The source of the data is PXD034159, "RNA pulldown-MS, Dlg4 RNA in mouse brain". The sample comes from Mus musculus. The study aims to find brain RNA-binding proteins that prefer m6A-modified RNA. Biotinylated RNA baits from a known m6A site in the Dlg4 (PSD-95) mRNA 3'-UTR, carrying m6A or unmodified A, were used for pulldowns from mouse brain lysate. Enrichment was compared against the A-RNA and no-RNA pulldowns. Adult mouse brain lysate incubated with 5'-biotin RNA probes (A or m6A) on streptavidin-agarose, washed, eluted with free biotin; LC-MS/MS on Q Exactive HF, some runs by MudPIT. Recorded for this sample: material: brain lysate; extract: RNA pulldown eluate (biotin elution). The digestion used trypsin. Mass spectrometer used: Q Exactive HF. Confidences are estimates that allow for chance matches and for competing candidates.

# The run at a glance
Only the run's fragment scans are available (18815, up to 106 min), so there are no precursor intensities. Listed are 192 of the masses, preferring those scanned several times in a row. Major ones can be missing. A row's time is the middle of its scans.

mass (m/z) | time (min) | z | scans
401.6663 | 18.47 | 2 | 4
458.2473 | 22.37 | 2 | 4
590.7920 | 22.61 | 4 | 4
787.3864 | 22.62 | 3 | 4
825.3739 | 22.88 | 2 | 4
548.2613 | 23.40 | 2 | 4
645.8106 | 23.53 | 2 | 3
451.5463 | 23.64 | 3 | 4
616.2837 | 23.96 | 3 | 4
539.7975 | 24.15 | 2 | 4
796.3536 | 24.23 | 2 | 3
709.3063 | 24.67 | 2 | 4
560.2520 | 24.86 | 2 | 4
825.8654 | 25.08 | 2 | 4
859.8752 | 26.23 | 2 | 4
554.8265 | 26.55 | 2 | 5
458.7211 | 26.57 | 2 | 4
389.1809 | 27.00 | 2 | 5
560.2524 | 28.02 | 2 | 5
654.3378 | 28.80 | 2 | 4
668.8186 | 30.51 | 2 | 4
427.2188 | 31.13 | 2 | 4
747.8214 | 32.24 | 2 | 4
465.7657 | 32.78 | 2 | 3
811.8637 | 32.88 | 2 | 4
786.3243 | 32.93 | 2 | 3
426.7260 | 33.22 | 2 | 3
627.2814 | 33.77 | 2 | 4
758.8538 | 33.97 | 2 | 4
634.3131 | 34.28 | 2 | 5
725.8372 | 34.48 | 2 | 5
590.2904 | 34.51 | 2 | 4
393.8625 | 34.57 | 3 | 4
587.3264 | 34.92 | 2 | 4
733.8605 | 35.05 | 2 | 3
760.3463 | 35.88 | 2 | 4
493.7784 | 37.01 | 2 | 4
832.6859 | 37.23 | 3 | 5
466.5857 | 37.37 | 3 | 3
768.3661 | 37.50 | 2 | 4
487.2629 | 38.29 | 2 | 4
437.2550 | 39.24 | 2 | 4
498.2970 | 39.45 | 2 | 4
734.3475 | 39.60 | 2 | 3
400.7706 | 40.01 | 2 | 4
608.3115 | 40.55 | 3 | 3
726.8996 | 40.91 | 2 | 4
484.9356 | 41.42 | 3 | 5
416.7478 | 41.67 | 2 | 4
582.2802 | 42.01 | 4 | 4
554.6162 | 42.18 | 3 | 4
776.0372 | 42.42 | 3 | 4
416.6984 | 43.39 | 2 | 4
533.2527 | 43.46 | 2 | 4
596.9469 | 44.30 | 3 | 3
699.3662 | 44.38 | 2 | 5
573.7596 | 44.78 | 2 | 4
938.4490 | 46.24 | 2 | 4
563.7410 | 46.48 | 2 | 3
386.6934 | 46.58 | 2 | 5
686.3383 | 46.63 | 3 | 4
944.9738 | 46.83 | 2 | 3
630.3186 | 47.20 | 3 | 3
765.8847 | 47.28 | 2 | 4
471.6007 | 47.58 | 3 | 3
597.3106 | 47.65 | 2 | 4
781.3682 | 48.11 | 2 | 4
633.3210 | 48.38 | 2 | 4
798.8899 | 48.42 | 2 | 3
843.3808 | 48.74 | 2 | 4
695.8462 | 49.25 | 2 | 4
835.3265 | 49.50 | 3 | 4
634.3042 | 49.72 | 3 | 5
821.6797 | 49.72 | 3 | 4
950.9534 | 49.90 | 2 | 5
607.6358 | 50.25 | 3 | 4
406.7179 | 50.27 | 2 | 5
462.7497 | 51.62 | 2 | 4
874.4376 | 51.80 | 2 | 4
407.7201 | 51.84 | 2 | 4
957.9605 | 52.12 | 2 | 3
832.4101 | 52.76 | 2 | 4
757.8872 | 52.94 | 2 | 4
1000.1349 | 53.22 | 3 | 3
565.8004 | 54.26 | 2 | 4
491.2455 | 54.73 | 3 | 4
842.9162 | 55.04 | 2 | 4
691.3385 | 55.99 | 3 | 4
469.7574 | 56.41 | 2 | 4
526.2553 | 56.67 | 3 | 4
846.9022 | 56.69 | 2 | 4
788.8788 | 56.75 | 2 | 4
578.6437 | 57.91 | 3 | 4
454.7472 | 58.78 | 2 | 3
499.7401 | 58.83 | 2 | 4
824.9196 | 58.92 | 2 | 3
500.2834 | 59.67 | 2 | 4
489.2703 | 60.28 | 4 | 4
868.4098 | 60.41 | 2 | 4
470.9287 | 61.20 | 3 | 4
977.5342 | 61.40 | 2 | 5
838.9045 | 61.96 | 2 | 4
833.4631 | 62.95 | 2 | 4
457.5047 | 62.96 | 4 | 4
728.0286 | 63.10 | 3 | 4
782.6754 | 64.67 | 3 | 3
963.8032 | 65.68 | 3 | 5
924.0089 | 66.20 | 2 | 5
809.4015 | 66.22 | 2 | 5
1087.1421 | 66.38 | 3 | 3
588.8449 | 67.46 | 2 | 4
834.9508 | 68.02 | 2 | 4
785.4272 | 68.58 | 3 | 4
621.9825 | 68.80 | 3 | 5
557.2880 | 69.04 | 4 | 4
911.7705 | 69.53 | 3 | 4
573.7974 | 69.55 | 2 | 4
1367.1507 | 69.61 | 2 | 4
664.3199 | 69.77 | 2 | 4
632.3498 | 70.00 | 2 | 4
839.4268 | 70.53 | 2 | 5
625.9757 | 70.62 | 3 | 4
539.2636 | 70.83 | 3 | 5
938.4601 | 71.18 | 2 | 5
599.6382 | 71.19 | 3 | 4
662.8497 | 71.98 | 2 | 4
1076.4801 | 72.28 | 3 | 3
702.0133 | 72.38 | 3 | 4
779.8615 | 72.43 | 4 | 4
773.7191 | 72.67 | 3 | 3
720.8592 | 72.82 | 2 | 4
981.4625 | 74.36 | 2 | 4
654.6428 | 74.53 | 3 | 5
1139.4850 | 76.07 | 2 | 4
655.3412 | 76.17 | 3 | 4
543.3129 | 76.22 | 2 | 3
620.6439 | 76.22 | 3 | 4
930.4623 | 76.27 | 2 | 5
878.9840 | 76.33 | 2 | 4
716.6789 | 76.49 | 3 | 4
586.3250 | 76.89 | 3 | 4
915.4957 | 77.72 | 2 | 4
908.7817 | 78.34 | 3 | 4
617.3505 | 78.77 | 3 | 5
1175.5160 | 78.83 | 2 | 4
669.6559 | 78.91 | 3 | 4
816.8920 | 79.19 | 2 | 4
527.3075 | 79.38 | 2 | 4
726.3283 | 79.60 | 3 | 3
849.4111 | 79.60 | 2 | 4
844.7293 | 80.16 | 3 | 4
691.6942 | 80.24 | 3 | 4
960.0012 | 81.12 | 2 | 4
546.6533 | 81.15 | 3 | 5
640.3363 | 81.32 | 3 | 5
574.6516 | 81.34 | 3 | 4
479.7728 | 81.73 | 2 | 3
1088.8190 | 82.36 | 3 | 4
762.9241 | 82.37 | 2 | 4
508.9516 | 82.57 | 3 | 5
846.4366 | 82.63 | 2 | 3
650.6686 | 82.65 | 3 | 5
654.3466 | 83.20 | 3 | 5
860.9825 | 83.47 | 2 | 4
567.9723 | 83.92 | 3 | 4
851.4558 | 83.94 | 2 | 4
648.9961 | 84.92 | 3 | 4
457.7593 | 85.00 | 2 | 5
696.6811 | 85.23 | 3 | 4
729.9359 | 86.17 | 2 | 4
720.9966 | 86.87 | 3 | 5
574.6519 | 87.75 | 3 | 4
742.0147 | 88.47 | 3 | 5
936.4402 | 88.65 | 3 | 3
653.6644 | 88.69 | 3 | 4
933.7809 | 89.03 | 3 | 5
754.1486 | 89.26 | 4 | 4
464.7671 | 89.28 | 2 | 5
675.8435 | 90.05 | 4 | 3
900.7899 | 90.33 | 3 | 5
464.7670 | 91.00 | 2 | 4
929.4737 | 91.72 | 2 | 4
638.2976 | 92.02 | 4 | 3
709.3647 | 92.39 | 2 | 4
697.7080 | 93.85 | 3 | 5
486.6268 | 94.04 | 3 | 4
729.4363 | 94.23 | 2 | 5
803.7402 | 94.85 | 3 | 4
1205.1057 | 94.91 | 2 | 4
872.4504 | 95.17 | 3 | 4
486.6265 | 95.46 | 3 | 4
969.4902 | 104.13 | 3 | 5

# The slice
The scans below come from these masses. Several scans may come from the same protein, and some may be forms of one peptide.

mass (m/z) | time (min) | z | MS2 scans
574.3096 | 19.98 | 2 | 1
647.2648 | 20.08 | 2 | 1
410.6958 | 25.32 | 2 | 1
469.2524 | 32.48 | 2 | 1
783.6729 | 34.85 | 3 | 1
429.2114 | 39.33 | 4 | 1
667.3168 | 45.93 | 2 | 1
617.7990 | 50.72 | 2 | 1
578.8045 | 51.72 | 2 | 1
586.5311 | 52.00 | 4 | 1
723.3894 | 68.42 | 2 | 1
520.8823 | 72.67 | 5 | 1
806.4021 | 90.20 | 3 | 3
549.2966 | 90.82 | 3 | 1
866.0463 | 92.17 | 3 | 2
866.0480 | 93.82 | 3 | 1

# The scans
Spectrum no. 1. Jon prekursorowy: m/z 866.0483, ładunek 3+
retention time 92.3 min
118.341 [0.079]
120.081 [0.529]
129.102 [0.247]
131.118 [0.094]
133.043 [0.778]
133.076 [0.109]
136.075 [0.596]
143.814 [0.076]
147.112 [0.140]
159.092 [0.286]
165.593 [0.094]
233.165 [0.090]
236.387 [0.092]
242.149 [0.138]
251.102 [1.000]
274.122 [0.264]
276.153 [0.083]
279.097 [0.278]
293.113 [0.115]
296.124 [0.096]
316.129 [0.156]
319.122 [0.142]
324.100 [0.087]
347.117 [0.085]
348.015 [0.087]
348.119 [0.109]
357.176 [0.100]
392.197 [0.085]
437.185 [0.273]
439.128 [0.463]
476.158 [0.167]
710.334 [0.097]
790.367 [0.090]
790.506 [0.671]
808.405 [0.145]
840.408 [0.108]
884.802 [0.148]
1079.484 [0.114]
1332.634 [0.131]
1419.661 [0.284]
Candidate sequences:
1. DYC[Carbamidomethyl]WEYFLSSNTLQM[Oxidation]LHNMK, probability 90%
Assigned peaks:
147.112,y1 +K
392.197,y3 +NM
1332.634,y11
1419.661,y12 +S
710.334,y12^2+
840.408,y14^2+ +FL
279.097,b2 +DY
439.128,b3 +C[Carbamidomethyl]
129.102,y1-H2O
251.102,a2
242.149,internal-LQ
293.113,internal-EY
316.129,internal-WE
319.122,internal-C[Carbamidomethyl]W-CO
324.100,internal-YC[Carbamidomethyl]
347.117,internal-C[Carbamidomethyl]W
476.158,internal-C[Carbamidomethyl]WE
120.081,imm F
133.043,imm C(cam)
136.075,imm Y
159.092,imm W

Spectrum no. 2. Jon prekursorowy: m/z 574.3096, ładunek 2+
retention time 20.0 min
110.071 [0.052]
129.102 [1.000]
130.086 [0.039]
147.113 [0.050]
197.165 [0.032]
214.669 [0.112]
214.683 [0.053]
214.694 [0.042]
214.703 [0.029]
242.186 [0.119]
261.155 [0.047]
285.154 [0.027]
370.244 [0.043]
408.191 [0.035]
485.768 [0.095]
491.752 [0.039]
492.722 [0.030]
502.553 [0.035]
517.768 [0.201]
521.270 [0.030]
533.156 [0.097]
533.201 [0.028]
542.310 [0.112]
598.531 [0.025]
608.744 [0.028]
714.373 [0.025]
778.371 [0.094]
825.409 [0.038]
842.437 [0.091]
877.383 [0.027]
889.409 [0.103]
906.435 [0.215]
Candidate sequences:
1. IKQEQLM[Oxidation]NK, probability 99%
Assigned peaks:
147.113,y1 +K
261.155,y2 +N
408.191,y3 +M[Oxidation]
521.270,y4 +L
778.371,y6 +EQ
906.435,y7 +Q
517.768,y8^2+ +K
242.186,b2 +IK
370.244,b3 +Q
129.102,y1-H2O
130.086,y1-NH3
714.373,y6-CH4SO
842.437,y7-CH4SO
889.409,y7-NH3
485.768,y8-CH4SO^2+
542.310,p-CH4SO^2+

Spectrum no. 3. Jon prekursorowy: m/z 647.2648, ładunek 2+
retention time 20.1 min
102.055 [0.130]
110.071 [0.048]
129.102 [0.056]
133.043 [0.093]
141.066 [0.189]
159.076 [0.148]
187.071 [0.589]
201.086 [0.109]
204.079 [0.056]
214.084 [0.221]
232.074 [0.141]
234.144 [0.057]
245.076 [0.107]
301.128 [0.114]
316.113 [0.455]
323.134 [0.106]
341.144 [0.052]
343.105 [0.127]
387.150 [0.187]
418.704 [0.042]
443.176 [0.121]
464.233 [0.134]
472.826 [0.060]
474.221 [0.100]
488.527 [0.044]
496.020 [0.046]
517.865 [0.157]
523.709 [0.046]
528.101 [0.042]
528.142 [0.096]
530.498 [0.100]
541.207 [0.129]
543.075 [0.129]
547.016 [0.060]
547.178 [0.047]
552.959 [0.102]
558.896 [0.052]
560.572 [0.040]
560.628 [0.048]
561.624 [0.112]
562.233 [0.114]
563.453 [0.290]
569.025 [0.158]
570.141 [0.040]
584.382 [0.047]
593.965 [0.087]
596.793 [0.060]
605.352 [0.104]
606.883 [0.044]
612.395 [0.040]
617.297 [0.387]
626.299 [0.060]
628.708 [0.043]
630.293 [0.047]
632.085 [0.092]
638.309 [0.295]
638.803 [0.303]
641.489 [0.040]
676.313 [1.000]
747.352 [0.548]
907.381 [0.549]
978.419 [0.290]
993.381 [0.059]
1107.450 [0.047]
Candidate sequences:
1. ADEAC[Carbamidomethyl]APDTESK, probability 99%
Assigned peaks:
234.144,y2 +SK
464.233,y4 +TE
676.313,y6 +PD
747.352,y7 +A
907.381,y8 +C[Carbamidomethyl]
978.419,y9 +A
1107.450,y10 +E
187.071,b2 +AD
316.113,b3 +E
387.150,b4 +A
547.178,b5 +C[Carbamidomethyl]
129.102,y1-H2O
562.233,y5-NH3
159.076,a2
201.086,internal-EA
204.079,internal-AC[Carbamidomethyl]-CO
232.074,internal-AC[Carbamidomethyl]
245.076,internal-DE
443.176,internal-PDTE
102.055,imm E
133.043,imm C(cam)

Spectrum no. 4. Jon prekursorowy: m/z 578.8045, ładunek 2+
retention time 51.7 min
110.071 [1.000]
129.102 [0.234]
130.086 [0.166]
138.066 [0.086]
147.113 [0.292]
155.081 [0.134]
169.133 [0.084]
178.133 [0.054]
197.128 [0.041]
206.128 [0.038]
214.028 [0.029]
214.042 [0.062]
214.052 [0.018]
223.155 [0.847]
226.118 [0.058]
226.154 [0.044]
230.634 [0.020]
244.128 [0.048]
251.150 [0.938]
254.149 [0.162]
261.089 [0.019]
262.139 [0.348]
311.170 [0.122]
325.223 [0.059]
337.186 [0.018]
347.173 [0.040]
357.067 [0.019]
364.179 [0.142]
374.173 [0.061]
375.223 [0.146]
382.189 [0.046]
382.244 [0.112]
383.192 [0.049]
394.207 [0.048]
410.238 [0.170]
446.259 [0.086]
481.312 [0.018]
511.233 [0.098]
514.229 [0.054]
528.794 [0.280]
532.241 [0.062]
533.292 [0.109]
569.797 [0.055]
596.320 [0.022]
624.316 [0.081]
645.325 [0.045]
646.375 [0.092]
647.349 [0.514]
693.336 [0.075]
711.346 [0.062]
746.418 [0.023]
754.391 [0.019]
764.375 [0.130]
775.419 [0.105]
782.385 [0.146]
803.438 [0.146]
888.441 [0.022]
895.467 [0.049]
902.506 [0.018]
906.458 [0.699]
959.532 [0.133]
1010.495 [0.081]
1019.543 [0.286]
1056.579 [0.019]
Candidate sequences:
1. HLMELSALDK, probability 99%
Assigned peaks:
147.113,y1 +K
262.139,y2 +D
375.223,y3 +L
446.259,y4 +A
533.292,y5 +S
646.375,y6 +L
775.419,y7 +E
906.458,y8 +M
1019.543,y9 +L
251.150,b2 +HL
382.189,b3 +M
511.233,b4 +E
624.316,b5 +L
711.346,b6 +S
782.385,b7 +A
895.467,b8 +L
1010.495,b9 +D
129.102,y1-H2O
130.086,y1-NH3
244.128,y2-H2O
888.441,y8-H2O
364.179,b3-H2O
693.336,b6-H2O
347.173,b6-H2O^2+
764.375,b7-H2O
223.155,a2
596.320,a5
754.391,a7
569.797,p-H2O^2+
261.089,internal-ME
374.173,internal-LME
110.071,imm H

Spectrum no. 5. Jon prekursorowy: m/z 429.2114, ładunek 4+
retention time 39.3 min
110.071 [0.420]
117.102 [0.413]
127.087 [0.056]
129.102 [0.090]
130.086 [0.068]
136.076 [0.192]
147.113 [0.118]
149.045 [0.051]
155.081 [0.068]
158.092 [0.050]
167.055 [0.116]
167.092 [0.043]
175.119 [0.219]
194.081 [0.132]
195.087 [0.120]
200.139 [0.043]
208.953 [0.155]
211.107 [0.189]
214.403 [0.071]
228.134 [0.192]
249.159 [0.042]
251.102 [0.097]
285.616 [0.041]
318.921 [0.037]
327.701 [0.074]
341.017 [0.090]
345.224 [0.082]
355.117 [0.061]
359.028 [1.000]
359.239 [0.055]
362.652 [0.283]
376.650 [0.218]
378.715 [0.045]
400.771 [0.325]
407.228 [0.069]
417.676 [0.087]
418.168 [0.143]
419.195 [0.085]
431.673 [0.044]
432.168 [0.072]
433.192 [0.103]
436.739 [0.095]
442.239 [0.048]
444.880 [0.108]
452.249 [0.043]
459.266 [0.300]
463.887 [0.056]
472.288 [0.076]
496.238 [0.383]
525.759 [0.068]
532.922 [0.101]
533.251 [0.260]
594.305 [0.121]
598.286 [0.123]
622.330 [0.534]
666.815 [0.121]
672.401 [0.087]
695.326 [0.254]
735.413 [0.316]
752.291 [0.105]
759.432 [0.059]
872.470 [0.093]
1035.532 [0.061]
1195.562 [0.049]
Candidate sequences:
1. VQPGHC[Carbamidomethyl]YHLYNGLR, probability 99%
Assigned peaks:
175.119,y1 +R
345.224,y3 +GL
459.266,y4 +N
622.330,y5 +Y
735.413,y6 +L
872.470,y7 +H
436.739,y7^2+
1035.532,y8 +Y
1195.562,y9 +C[Carbamidomethyl]
598.286,y9^2+
666.815,y10^2+ +H
444.880,y10^3+
695.326,y11^2+ +G
463.887,y11^3+
496.238,y12^3+ +P
228.134,b2 +VQ
419.195,b10^3+
158.092,y1-NH3
442.239,y4-NH3
211.107,b2-NH3
200.139,a2
127.087,internal-PG-CO
155.081,internal-PG
167.092,internal-GH-CO
195.087,internal-GH
355.117,internal-GHC[Carbamidomethyl]
752.291,internal-PGHC[Carbamidomethyl]YH
110.071,imm H
136.076,imm Y

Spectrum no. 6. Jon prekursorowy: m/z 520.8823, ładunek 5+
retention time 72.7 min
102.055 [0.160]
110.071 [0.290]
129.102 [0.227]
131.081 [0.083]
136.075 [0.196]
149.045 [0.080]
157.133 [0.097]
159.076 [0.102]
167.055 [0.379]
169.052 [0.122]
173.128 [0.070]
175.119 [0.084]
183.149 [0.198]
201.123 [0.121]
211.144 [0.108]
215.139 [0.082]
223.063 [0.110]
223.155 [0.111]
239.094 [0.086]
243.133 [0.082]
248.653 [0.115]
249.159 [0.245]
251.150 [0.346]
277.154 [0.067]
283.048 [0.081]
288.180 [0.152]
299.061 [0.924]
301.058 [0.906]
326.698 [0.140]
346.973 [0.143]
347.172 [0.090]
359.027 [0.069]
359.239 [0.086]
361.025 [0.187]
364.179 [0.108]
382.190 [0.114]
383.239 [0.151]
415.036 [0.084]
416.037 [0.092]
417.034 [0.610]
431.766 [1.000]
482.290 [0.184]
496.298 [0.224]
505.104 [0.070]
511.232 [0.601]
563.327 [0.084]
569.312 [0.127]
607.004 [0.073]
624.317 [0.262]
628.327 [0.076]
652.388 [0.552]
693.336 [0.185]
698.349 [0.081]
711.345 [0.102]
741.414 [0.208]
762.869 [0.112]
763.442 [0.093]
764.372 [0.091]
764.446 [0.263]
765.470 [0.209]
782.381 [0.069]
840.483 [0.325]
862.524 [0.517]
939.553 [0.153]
Against scan 4, the neutral mass is about 1443.78 Da heavier. Shared peaks include that scan's b2, b3, b4, b5, b6 and b7.
Candidate sequences:
1. HLMELSALDKQEELTPLGVHLAR, probability 99%
Assigned peaks:
175.119,y1 +R
359.239,y3 +LA
496.298,y4 +H
248.653,y4^2+
652.388,y6 +GV
326.698,y6^2+
765.470,y7 +L
383.239,y7^2+
862.524,y8 +P
431.766,y8^2+
288.180,y8^3+
482.290,y9^2+ +T
569.312,y15^3+
607.004,y16^3+ +L
251.150,b2 +HL
382.190,b3 +M
511.232,b4 +E
624.317,b5 +L
711.345,b6 +S
782.381,b7 +A
698.349,b12^2+
762.869,b13^2+ +E
364.179,b3-H2O
693.336,b6-H2O
347.172,b6-H2O^2+
764.372,b7-H2O
223.155,a2
131.081,internal-SA-CO
159.076,internal-SA
173.128,internal-LS-CO
183.149,internal-PL-CO
201.123,internal-LS
211.144,internal-PL
215.139,internal-LT
243.133,internal-EL
102.055,imm E
110.071,imm H

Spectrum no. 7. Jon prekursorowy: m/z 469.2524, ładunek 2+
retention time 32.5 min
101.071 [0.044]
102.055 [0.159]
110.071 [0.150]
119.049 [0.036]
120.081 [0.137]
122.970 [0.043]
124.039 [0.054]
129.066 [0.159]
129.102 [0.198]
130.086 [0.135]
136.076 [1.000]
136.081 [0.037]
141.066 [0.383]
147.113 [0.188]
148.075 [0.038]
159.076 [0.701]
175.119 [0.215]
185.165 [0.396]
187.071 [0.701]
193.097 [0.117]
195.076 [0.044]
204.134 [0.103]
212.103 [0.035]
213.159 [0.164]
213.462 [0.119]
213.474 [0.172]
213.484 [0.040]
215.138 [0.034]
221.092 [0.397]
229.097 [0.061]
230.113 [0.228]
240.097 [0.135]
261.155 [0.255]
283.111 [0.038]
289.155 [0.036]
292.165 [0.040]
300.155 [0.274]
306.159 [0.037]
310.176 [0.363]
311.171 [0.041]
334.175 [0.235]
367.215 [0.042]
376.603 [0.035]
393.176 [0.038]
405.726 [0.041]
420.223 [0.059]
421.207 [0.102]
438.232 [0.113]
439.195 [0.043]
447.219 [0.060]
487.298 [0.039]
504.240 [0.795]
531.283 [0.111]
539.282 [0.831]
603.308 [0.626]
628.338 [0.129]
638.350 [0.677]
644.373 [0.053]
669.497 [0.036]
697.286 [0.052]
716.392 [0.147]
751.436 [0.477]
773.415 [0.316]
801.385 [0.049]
Candidate sequences:
1. GELVTQYK, probability 99%
Assigned peaks:
147.113,y1 +K
310.176,y2 +Y
438.232,y3 +Q
539.282,y4 +T
638.350,y5 +V
751.436,y6 +L
187.071,b2 +GE
300.155,b3 +L
129.102,y1-H2O
130.086,y1-NH3
292.165,y2-H2O
420.223,y3-H2O
421.207,y3-NH3
367.215,y6-H2O^2+
159.076,a2
185.165,internal-LV-CO
212.103,internal-TQ-H2O
213.159,internal-LV
230.113,internal-TQ
393.176,internal-TQY
101.071,imm Q
102.055,imm E
136.076,imm Y
Likely co-fragmented peptide: YGLVGGEGGK/2 at m/z 468.74, with y2 204.134, b2 221.092, y3 261.155, b3 334.175, y5 447.219, y6 504.240, y7 603.308, y8 716.392, y9 773.415

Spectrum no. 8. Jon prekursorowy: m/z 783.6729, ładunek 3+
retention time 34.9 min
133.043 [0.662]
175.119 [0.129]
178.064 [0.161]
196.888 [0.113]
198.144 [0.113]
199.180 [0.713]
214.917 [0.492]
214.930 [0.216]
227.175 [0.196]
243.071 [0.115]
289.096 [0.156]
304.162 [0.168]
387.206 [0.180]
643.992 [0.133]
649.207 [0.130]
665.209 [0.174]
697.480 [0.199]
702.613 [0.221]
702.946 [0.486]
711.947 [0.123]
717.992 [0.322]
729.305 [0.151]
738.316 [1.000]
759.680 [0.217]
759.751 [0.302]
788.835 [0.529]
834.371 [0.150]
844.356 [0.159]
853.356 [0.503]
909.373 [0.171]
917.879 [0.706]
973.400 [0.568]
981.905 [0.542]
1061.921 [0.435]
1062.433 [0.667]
Candidate sequences:
1. LLC[Carbamidomethyl]QEETPEATEDERDEER, probability 90%
Assigned peaks:
175.119,y1 +R
304.162,y2 +E
738.316,y12^2+
788.835,y13^2+ +T
853.356,y14^2+ +E
917.879,y15^2+ +E
981.905,y16^2+ +Q
1061.921,y17^2+ +C[Carbamidomethyl]
227.175,b2 +LL
387.206,b3 +C[Carbamidomethyl]
729.305,y12-H2O^2+
844.356,y14-H2O^2+
909.373,y15-NH3^2+
973.400,y16-NH3^2+
199.180,a2
289.096,internal-C[Carbamidomethyl]Q
133.043,imm C(cam)

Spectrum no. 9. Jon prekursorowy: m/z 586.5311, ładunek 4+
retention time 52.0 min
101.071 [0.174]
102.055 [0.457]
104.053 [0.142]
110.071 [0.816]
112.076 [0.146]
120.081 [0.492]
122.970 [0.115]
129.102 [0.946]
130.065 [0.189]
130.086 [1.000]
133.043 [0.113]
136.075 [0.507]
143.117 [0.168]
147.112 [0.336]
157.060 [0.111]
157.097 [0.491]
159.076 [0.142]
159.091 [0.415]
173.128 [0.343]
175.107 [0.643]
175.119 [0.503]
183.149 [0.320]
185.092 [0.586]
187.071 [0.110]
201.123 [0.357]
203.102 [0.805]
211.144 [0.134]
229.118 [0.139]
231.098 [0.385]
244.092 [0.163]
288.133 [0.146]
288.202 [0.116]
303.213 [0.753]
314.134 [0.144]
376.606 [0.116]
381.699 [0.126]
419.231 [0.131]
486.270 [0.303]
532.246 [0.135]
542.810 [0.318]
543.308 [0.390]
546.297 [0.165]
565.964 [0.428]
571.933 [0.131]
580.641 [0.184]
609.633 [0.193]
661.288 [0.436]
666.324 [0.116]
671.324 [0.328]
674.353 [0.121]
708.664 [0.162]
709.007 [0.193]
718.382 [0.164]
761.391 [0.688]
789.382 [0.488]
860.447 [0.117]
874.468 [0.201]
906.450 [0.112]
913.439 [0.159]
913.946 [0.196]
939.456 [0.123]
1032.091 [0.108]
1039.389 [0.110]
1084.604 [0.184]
Candidate sequences:
1. TTEWTEC[Carbamidomethyl]HVDPLLSQQDKR, probability 99%
Assigned peaks:
175.119,y1 +R
303.213,y2 +K
546.297,y4 +QD
674.353,y5 +Q
761.391,y6 +S
874.468,y7 +L
1084.604,y9 +PL
542.810,y9^2+
718.382,y12^2+ +HVD
913.439,y15^2+ +TEC[Carbamidomethyl]
671.324,y16^3+ +W
203.102,b2 +TT
789.382,y13-H2O^2+
185.092,b2-H2O
314.134,b3-H2O
175.107,a2
101.071,imm Q
102.055,imm E
110.071,imm H
133.043,imm C(cam)
159.091,imm W
543.308,y9^2+ 13C
913.946,y15^2+ 13C

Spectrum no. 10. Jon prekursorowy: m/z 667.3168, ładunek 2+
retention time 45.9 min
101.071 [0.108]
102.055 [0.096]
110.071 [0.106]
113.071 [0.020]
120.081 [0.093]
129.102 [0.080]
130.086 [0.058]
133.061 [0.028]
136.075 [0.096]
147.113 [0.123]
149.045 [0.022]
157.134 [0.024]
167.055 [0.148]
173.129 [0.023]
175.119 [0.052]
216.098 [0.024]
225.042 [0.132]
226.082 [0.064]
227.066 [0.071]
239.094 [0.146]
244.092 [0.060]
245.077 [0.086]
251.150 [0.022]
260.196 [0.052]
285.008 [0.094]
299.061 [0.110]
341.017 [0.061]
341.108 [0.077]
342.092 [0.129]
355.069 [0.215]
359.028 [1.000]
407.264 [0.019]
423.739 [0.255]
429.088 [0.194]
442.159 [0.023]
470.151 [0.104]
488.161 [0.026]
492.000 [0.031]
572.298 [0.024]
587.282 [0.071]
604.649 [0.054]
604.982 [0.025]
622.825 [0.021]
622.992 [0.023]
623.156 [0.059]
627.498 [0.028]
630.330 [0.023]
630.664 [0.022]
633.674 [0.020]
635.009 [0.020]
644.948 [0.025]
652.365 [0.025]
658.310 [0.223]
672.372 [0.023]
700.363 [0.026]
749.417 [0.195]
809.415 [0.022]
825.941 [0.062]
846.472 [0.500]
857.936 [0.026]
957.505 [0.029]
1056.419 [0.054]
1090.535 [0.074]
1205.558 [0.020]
Candidate sequences:
1. QDDEPPSSAFIK, probability 99%
Assigned peaks:
147.113,y1 +K
260.196,y2 +I
407.264,y3 +F
652.365,y6 +SSA
749.417,y7 +P
846.472,y8 +P
423.739,y8^2+
1090.535,y10 +DE
1205.558,y11 +D
244.092,b2 +QD
488.161,b4 +DE
129.102,y1-H2O
130.086,y1-NH3
957.505,y9-H2O
226.082,b2-H2O
227.066,b2-NH3
341.108,b3-H2O
342.092,b3-NH3
470.151,b4-H2O
1056.419,b10-H2O
101.071,a1
216.098,a2
658.310,p-H2O^2+
245.077,internal-DE
587.282,internal-PPSSAF
102.055,imm E
120.081,imm F

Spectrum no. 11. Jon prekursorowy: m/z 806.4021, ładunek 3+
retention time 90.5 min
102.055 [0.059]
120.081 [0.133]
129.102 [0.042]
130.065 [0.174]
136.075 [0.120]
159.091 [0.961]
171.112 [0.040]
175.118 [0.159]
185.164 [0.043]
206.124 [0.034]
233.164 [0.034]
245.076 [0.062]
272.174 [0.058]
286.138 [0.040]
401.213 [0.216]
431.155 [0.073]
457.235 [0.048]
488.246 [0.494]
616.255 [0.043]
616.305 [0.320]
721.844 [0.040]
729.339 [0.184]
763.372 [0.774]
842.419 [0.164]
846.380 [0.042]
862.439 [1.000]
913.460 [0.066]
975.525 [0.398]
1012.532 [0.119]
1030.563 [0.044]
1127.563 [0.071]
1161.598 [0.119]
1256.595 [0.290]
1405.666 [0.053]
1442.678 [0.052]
Candidate sequences:
1. DKDQEIIAVDEWIVFQSPER, probability 99%
Assigned peaks:
175.118,y1 +R
401.213,y3 +PE
488.246,y4 +S
616.305,y5 +Q
763.372,y6 +F
862.439,y7 +V
975.525,y8 +I
1161.598,y9 +W
1405.666,y11 +DE
616.255,b5
729.339,b6 +I
842.419,b7 +I
913.460,b8 +A
457.235,b8^2+
1012.532,b9 +V
1127.563,b10 +D
1256.595,b11 +E
1442.678,b12 +W
721.844,b12^2+
171.112,internal-AV
245.076,internal-DE
286.138,internal-AVD
431.155,internal-DEW
102.055,imm E
120.081,imm F
159.091,imm W

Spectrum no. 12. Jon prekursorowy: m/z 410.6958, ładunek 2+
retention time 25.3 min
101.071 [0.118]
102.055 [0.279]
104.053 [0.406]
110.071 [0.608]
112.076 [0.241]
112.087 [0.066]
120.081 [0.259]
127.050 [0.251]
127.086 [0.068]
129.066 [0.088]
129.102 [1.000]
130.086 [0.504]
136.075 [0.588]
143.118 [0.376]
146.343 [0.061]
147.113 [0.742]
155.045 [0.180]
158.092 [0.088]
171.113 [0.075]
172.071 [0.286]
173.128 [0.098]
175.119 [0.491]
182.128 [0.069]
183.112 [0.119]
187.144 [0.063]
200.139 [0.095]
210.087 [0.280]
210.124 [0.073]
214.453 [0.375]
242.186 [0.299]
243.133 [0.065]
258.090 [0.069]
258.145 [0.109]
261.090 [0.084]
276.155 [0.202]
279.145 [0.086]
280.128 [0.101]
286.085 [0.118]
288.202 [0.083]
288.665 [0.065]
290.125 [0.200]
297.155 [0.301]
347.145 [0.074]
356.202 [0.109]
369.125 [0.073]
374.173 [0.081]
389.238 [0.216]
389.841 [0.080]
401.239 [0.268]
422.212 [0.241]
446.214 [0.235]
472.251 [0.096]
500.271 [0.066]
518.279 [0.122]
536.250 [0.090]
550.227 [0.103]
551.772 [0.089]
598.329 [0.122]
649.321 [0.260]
Candidate sequences:
1. GNMELEK, probability 99%
Assigned peaks:
147.113,y1 +K
276.155,y2 +E
389.238,y3 +L
518.279,y4 +E
649.321,y5 +M
172.071,b2 +GN
129.102,y1-H2O
130.086,y1-NH3
258.145,y2-H2O
500.271,y4-H2O
155.045,b2-NH3
286.085,b3-NH3
374.173,internal-MEL
102.055,imm E
104.053,imm M

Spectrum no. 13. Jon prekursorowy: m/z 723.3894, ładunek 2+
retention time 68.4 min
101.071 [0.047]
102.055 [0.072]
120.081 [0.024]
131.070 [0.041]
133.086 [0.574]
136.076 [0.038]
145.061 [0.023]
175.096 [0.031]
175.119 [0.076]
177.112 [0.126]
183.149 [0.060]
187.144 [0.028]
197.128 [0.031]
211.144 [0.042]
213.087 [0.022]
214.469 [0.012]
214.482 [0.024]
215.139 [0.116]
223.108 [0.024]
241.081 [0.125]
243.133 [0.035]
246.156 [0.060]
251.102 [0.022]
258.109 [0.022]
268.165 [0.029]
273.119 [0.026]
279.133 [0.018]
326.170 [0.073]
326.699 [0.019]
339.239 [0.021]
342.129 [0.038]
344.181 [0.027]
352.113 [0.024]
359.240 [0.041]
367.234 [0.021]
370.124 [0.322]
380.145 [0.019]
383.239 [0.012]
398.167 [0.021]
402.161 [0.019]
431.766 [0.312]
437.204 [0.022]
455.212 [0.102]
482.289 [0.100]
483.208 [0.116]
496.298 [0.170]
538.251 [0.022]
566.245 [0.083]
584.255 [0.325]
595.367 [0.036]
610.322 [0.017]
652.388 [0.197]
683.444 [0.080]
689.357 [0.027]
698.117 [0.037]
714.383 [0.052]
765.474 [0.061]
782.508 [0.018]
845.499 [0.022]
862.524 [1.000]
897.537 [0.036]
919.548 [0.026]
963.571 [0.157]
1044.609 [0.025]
Relative to scan 6, the neutral mass is about 1154.61 Da lighter. Shared peaks include scan 6's y4, y6, y6^2+, y7, y7^2+, y8, y8^2+ and y9^2+.
Candidate sequences:
1. [Gln->pyro-Glu]-QEELTPLGVHLAR, probability 99%
Assigned peaks:
175.119,y1 +R
246.156,y2 +A
359.240,y3 +L
496.298,y4 +H
595.367,y5 +V
652.388,y6 +G
326.699,y6^2+
765.474,y7 +L
383.239,y7^2+
862.524,y8 +P
431.766,y8^2+
963.571,y9 +T
482.289,y9^2+
241.081,b2 +[Gln->pyro-Glu]-QE
370.124,b3 +E
483.208,b4 +L
584.255,b5 +T
845.499,y8-NH3
352.113,b3-H2O
566.245,b5-H2O
213.087,a2
342.129,a3
455.212,a4
714.383,p-H2O^2+
183.149,internal-PL-CO
187.144,internal-LT-CO
197.128,internal-LT-H2O
211.144,internal-PL
215.139,internal-LT
243.133,internal-EL
268.165,internal-PLG
326.170,internal-ELT-H2O
344.181,internal-ELT
367.234,internal-PLGV
101.071,imm Q
102.055,imm E

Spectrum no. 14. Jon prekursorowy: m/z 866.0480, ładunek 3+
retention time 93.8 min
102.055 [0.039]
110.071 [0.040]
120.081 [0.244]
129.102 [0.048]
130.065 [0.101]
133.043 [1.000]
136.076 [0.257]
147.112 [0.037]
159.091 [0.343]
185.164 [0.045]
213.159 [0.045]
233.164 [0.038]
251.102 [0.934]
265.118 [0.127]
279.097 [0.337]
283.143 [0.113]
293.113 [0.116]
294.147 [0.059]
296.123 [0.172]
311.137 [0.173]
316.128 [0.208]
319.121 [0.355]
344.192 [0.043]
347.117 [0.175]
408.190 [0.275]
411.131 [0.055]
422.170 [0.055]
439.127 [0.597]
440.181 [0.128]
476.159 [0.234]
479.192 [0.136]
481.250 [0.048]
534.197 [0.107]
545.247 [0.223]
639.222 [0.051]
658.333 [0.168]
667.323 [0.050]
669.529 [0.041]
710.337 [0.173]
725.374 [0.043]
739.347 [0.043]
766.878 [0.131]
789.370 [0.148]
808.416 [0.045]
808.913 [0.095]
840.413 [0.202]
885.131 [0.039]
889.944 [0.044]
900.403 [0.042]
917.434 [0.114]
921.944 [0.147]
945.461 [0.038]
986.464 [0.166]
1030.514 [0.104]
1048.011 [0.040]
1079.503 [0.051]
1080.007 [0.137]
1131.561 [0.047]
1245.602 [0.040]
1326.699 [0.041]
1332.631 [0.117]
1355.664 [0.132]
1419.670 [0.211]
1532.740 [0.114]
The same precursor as scan 1. A modification may sit on another residue here, which would move the fragments between the two sites. Shared peaks include scan 1's b2, b3, y1, y11, y12, y12^2+ and y14^2+.
Candidate sequences:
1. DYC[Carbamidomethyl]WEYFLSSNTLQMLHNM[Oxidation]K, probability 99%
Assigned peaks:
147.112,y1 +K
294.147,y2 +M[Oxidation]
408.190,y3 +N
545.247,y4 +H
658.333,y5 +L
789.370,y6 +M
917.434,y7 +Q
1030.514,y8 +L
1131.561,y9 +T
1245.602,y10 +N
1332.631,y11 +S
1419.670,y12 +S
710.337,y12^2+
1532.740,y13 +L
766.878,y13^2+
840.413,y14^2+ +F
921.944,y15^2+ +Y
986.464,y16^2+ +E
1079.503,y17^2+ +W
279.097,b2 +DY
439.127,b3 +C[Carbamidomethyl]
129.102,y1-H2O
344.192,y3-CH4SO
481.250,y4-CH4SO
725.374,y6-CH4SO
900.403,y7-NH3
1355.664,y12-CH4SO
808.416,y14-CH4SO^2+
889.944,y15-CH4SO^2+
251.102,a2
411.131,a3
265.118,internal-EY-CO
283.143,internal-YF-CO
293.113,internal-EY
311.137,internal-YF
316.128,internal-WE
319.121,internal-C[Carbamidomethyl]W-CO
347.117,internal-C[Carbamidomethyl]W
422.170,internal-EYF-H2O
440.181,internal-EYF
476.159,internal-C[Carbamidomethyl]WE
479.192,internal-WEY
639.222,internal-YC[Carbamidomethyl]WE
102.055,imm E
110.071,imm H
120.081,imm F
133.043,imm C(cam)
136.076,imm Y
159.091,imm W

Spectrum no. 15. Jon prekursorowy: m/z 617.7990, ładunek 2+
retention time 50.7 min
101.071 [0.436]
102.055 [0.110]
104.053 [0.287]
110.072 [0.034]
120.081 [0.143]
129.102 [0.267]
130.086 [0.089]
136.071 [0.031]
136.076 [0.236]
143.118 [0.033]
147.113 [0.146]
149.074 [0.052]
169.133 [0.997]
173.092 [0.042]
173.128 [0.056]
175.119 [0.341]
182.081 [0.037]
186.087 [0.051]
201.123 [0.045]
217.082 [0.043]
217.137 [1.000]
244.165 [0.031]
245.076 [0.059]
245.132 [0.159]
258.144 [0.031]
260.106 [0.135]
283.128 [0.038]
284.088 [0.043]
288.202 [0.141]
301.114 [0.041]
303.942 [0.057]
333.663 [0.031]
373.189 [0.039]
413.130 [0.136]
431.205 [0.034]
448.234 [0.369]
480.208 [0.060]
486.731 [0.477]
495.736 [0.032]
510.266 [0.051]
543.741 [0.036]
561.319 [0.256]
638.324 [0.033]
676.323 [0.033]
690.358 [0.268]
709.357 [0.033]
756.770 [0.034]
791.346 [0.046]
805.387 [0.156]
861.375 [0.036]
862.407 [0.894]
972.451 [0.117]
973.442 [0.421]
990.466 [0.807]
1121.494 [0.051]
Candidate sequences:
1. LMQGDEIC[Carbamidomethyl]LR, probability 99%
Assigned peaks:
175.119,y1 +R
288.202,y2 +L
448.234,y3 +C[Carbamidomethyl]
561.319,y4 +I
690.358,y5 +E
805.387,y6 +D
862.407,y7 +G
990.466,y8 +Q
495.736,y8^2+
245.132,b2 +LM
373.189,b3 +Q
431.205,y3-NH3
972.451,y8-H2O
973.442,y8-NH3
486.731,y8-H2O^2+
217.137,a2
186.087,internal-QG
217.082,internal-DE-CO
245.076,internal-DE
260.106,internal-MQ
301.114,internal-QGD
101.071,imm Q
102.055,imm E
104.053,imm M

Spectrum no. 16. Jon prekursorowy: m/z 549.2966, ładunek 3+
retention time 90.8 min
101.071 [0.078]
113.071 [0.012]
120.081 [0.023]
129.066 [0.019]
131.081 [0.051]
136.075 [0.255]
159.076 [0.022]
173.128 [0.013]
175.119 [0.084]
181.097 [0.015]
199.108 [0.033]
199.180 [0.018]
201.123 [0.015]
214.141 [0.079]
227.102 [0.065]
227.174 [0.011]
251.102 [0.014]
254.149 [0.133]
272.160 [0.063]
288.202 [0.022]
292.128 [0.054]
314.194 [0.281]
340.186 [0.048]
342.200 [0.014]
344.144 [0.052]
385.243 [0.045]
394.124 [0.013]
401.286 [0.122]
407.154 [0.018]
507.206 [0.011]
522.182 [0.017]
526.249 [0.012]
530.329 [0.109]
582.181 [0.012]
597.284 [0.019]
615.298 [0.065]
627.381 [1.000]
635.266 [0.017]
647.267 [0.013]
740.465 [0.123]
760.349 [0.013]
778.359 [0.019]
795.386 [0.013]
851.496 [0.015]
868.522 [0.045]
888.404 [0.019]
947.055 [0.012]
Candidate sequences:
1. ASLLDDYQLPEILR, probability 99%
Assigned peaks:
175.119,y1 +R
288.202,y2 +L
401.286,y3 +I
530.329,y4 +E
627.381,y5 +P
314.194,y5^2+
740.465,y6 +L
868.522,y7 +Q
159.076,b2 +AS
272.160,b3 +L
385.243,b4 +L
615.298,b6 +DD
778.359,b7 +Y
851.496,y7-NH3
254.149,b3-H2O
597.284,b6-H2O
760.349,b7-H2O
888.404,b8-H2O
131.081,a2
173.128,internal-SL-CO
199.108,internal-PE-CO
199.180,internal-LL-CO
201.123,internal-SL
227.102,internal-PE
227.174,internal-LL
292.128,internal-YQ
340.186,internal-LPE
342.200,internal-LLD
344.144,internal-LDD
394.124,internal-DDY
407.154,internal-DYQ
507.206,internal-LDDY
522.182,internal-DDYQ
101.071,imm Q
136.075,imm Y

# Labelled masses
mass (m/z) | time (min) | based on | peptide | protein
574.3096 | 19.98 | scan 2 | IKQEQLM[Oxidation]NK | Mrps15
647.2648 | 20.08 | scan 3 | ADEAC[Carbamidomethyl]APDTESK | Dgkg
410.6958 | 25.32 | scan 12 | GNMELEK | Itsn2
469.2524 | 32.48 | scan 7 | GELVTQYK | Dgkg
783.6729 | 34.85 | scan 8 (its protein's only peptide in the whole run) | LLC[Carbamidomethyl]QEETPEATEDERDEER | Mettl16 (rests on one peptide)
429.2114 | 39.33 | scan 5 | VQPGHC[Carbamidomethyl]YHLYNGLR | Dhx36
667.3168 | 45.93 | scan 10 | QDDEPPSSAFIK | Mrps15
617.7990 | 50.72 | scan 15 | LMQGDEIC[Carbamidomethyl]LR | Upf1
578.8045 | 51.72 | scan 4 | HLMELSALDK | Dhx36
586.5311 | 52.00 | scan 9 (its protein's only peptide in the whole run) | TTEWTEC[Carbamidomethyl]HVDPLLSQQDKR | Thsd7a (rests on one peptide)
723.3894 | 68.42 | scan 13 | [Gln->pyro-Glu]-QEELTPLGVHLAR | Dhx36
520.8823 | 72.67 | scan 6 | HLMELSALDKQEELTPLGVHLAR | Dhx36
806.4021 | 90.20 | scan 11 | DKDQEIIAVDEWIVFQSPER | Dhx36
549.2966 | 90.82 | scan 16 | ASLLDDYQLPEILR | Dhx36
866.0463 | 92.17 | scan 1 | DYC[Carbamidomethyl]WEYFLSSNTLQM[Oxidation]LHNMK | Dhx36
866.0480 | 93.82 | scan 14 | DYC[Carbamidomethyl]WEYFLSSNTLQMLHNM[Oxidation]K | Dhx36

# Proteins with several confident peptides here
- Scans 1, 4, 5, 6, 11, 13, 14 and 16: 7 peptides of ATP-dependent DNA/RNA helicase DHX36 (Dhx36, Q8VHK9). These scans cover residues 599-626, 666-688, 772-791 and 915-934 of its 1001 residues.
- Scans 2 and 10: 2 peptides of Small ribosomal subunit protein uS15m (Mrps15, Q9DC71). These scans cover residues 63-74 and 107-115 of its 258 residues.
- Scans 3 and 7: 2 peptides of Diacylglycerol kinase gamma (Dgkg, Q91WG7). These scans cover residues 113-124 and 415-422 of its 788 residues.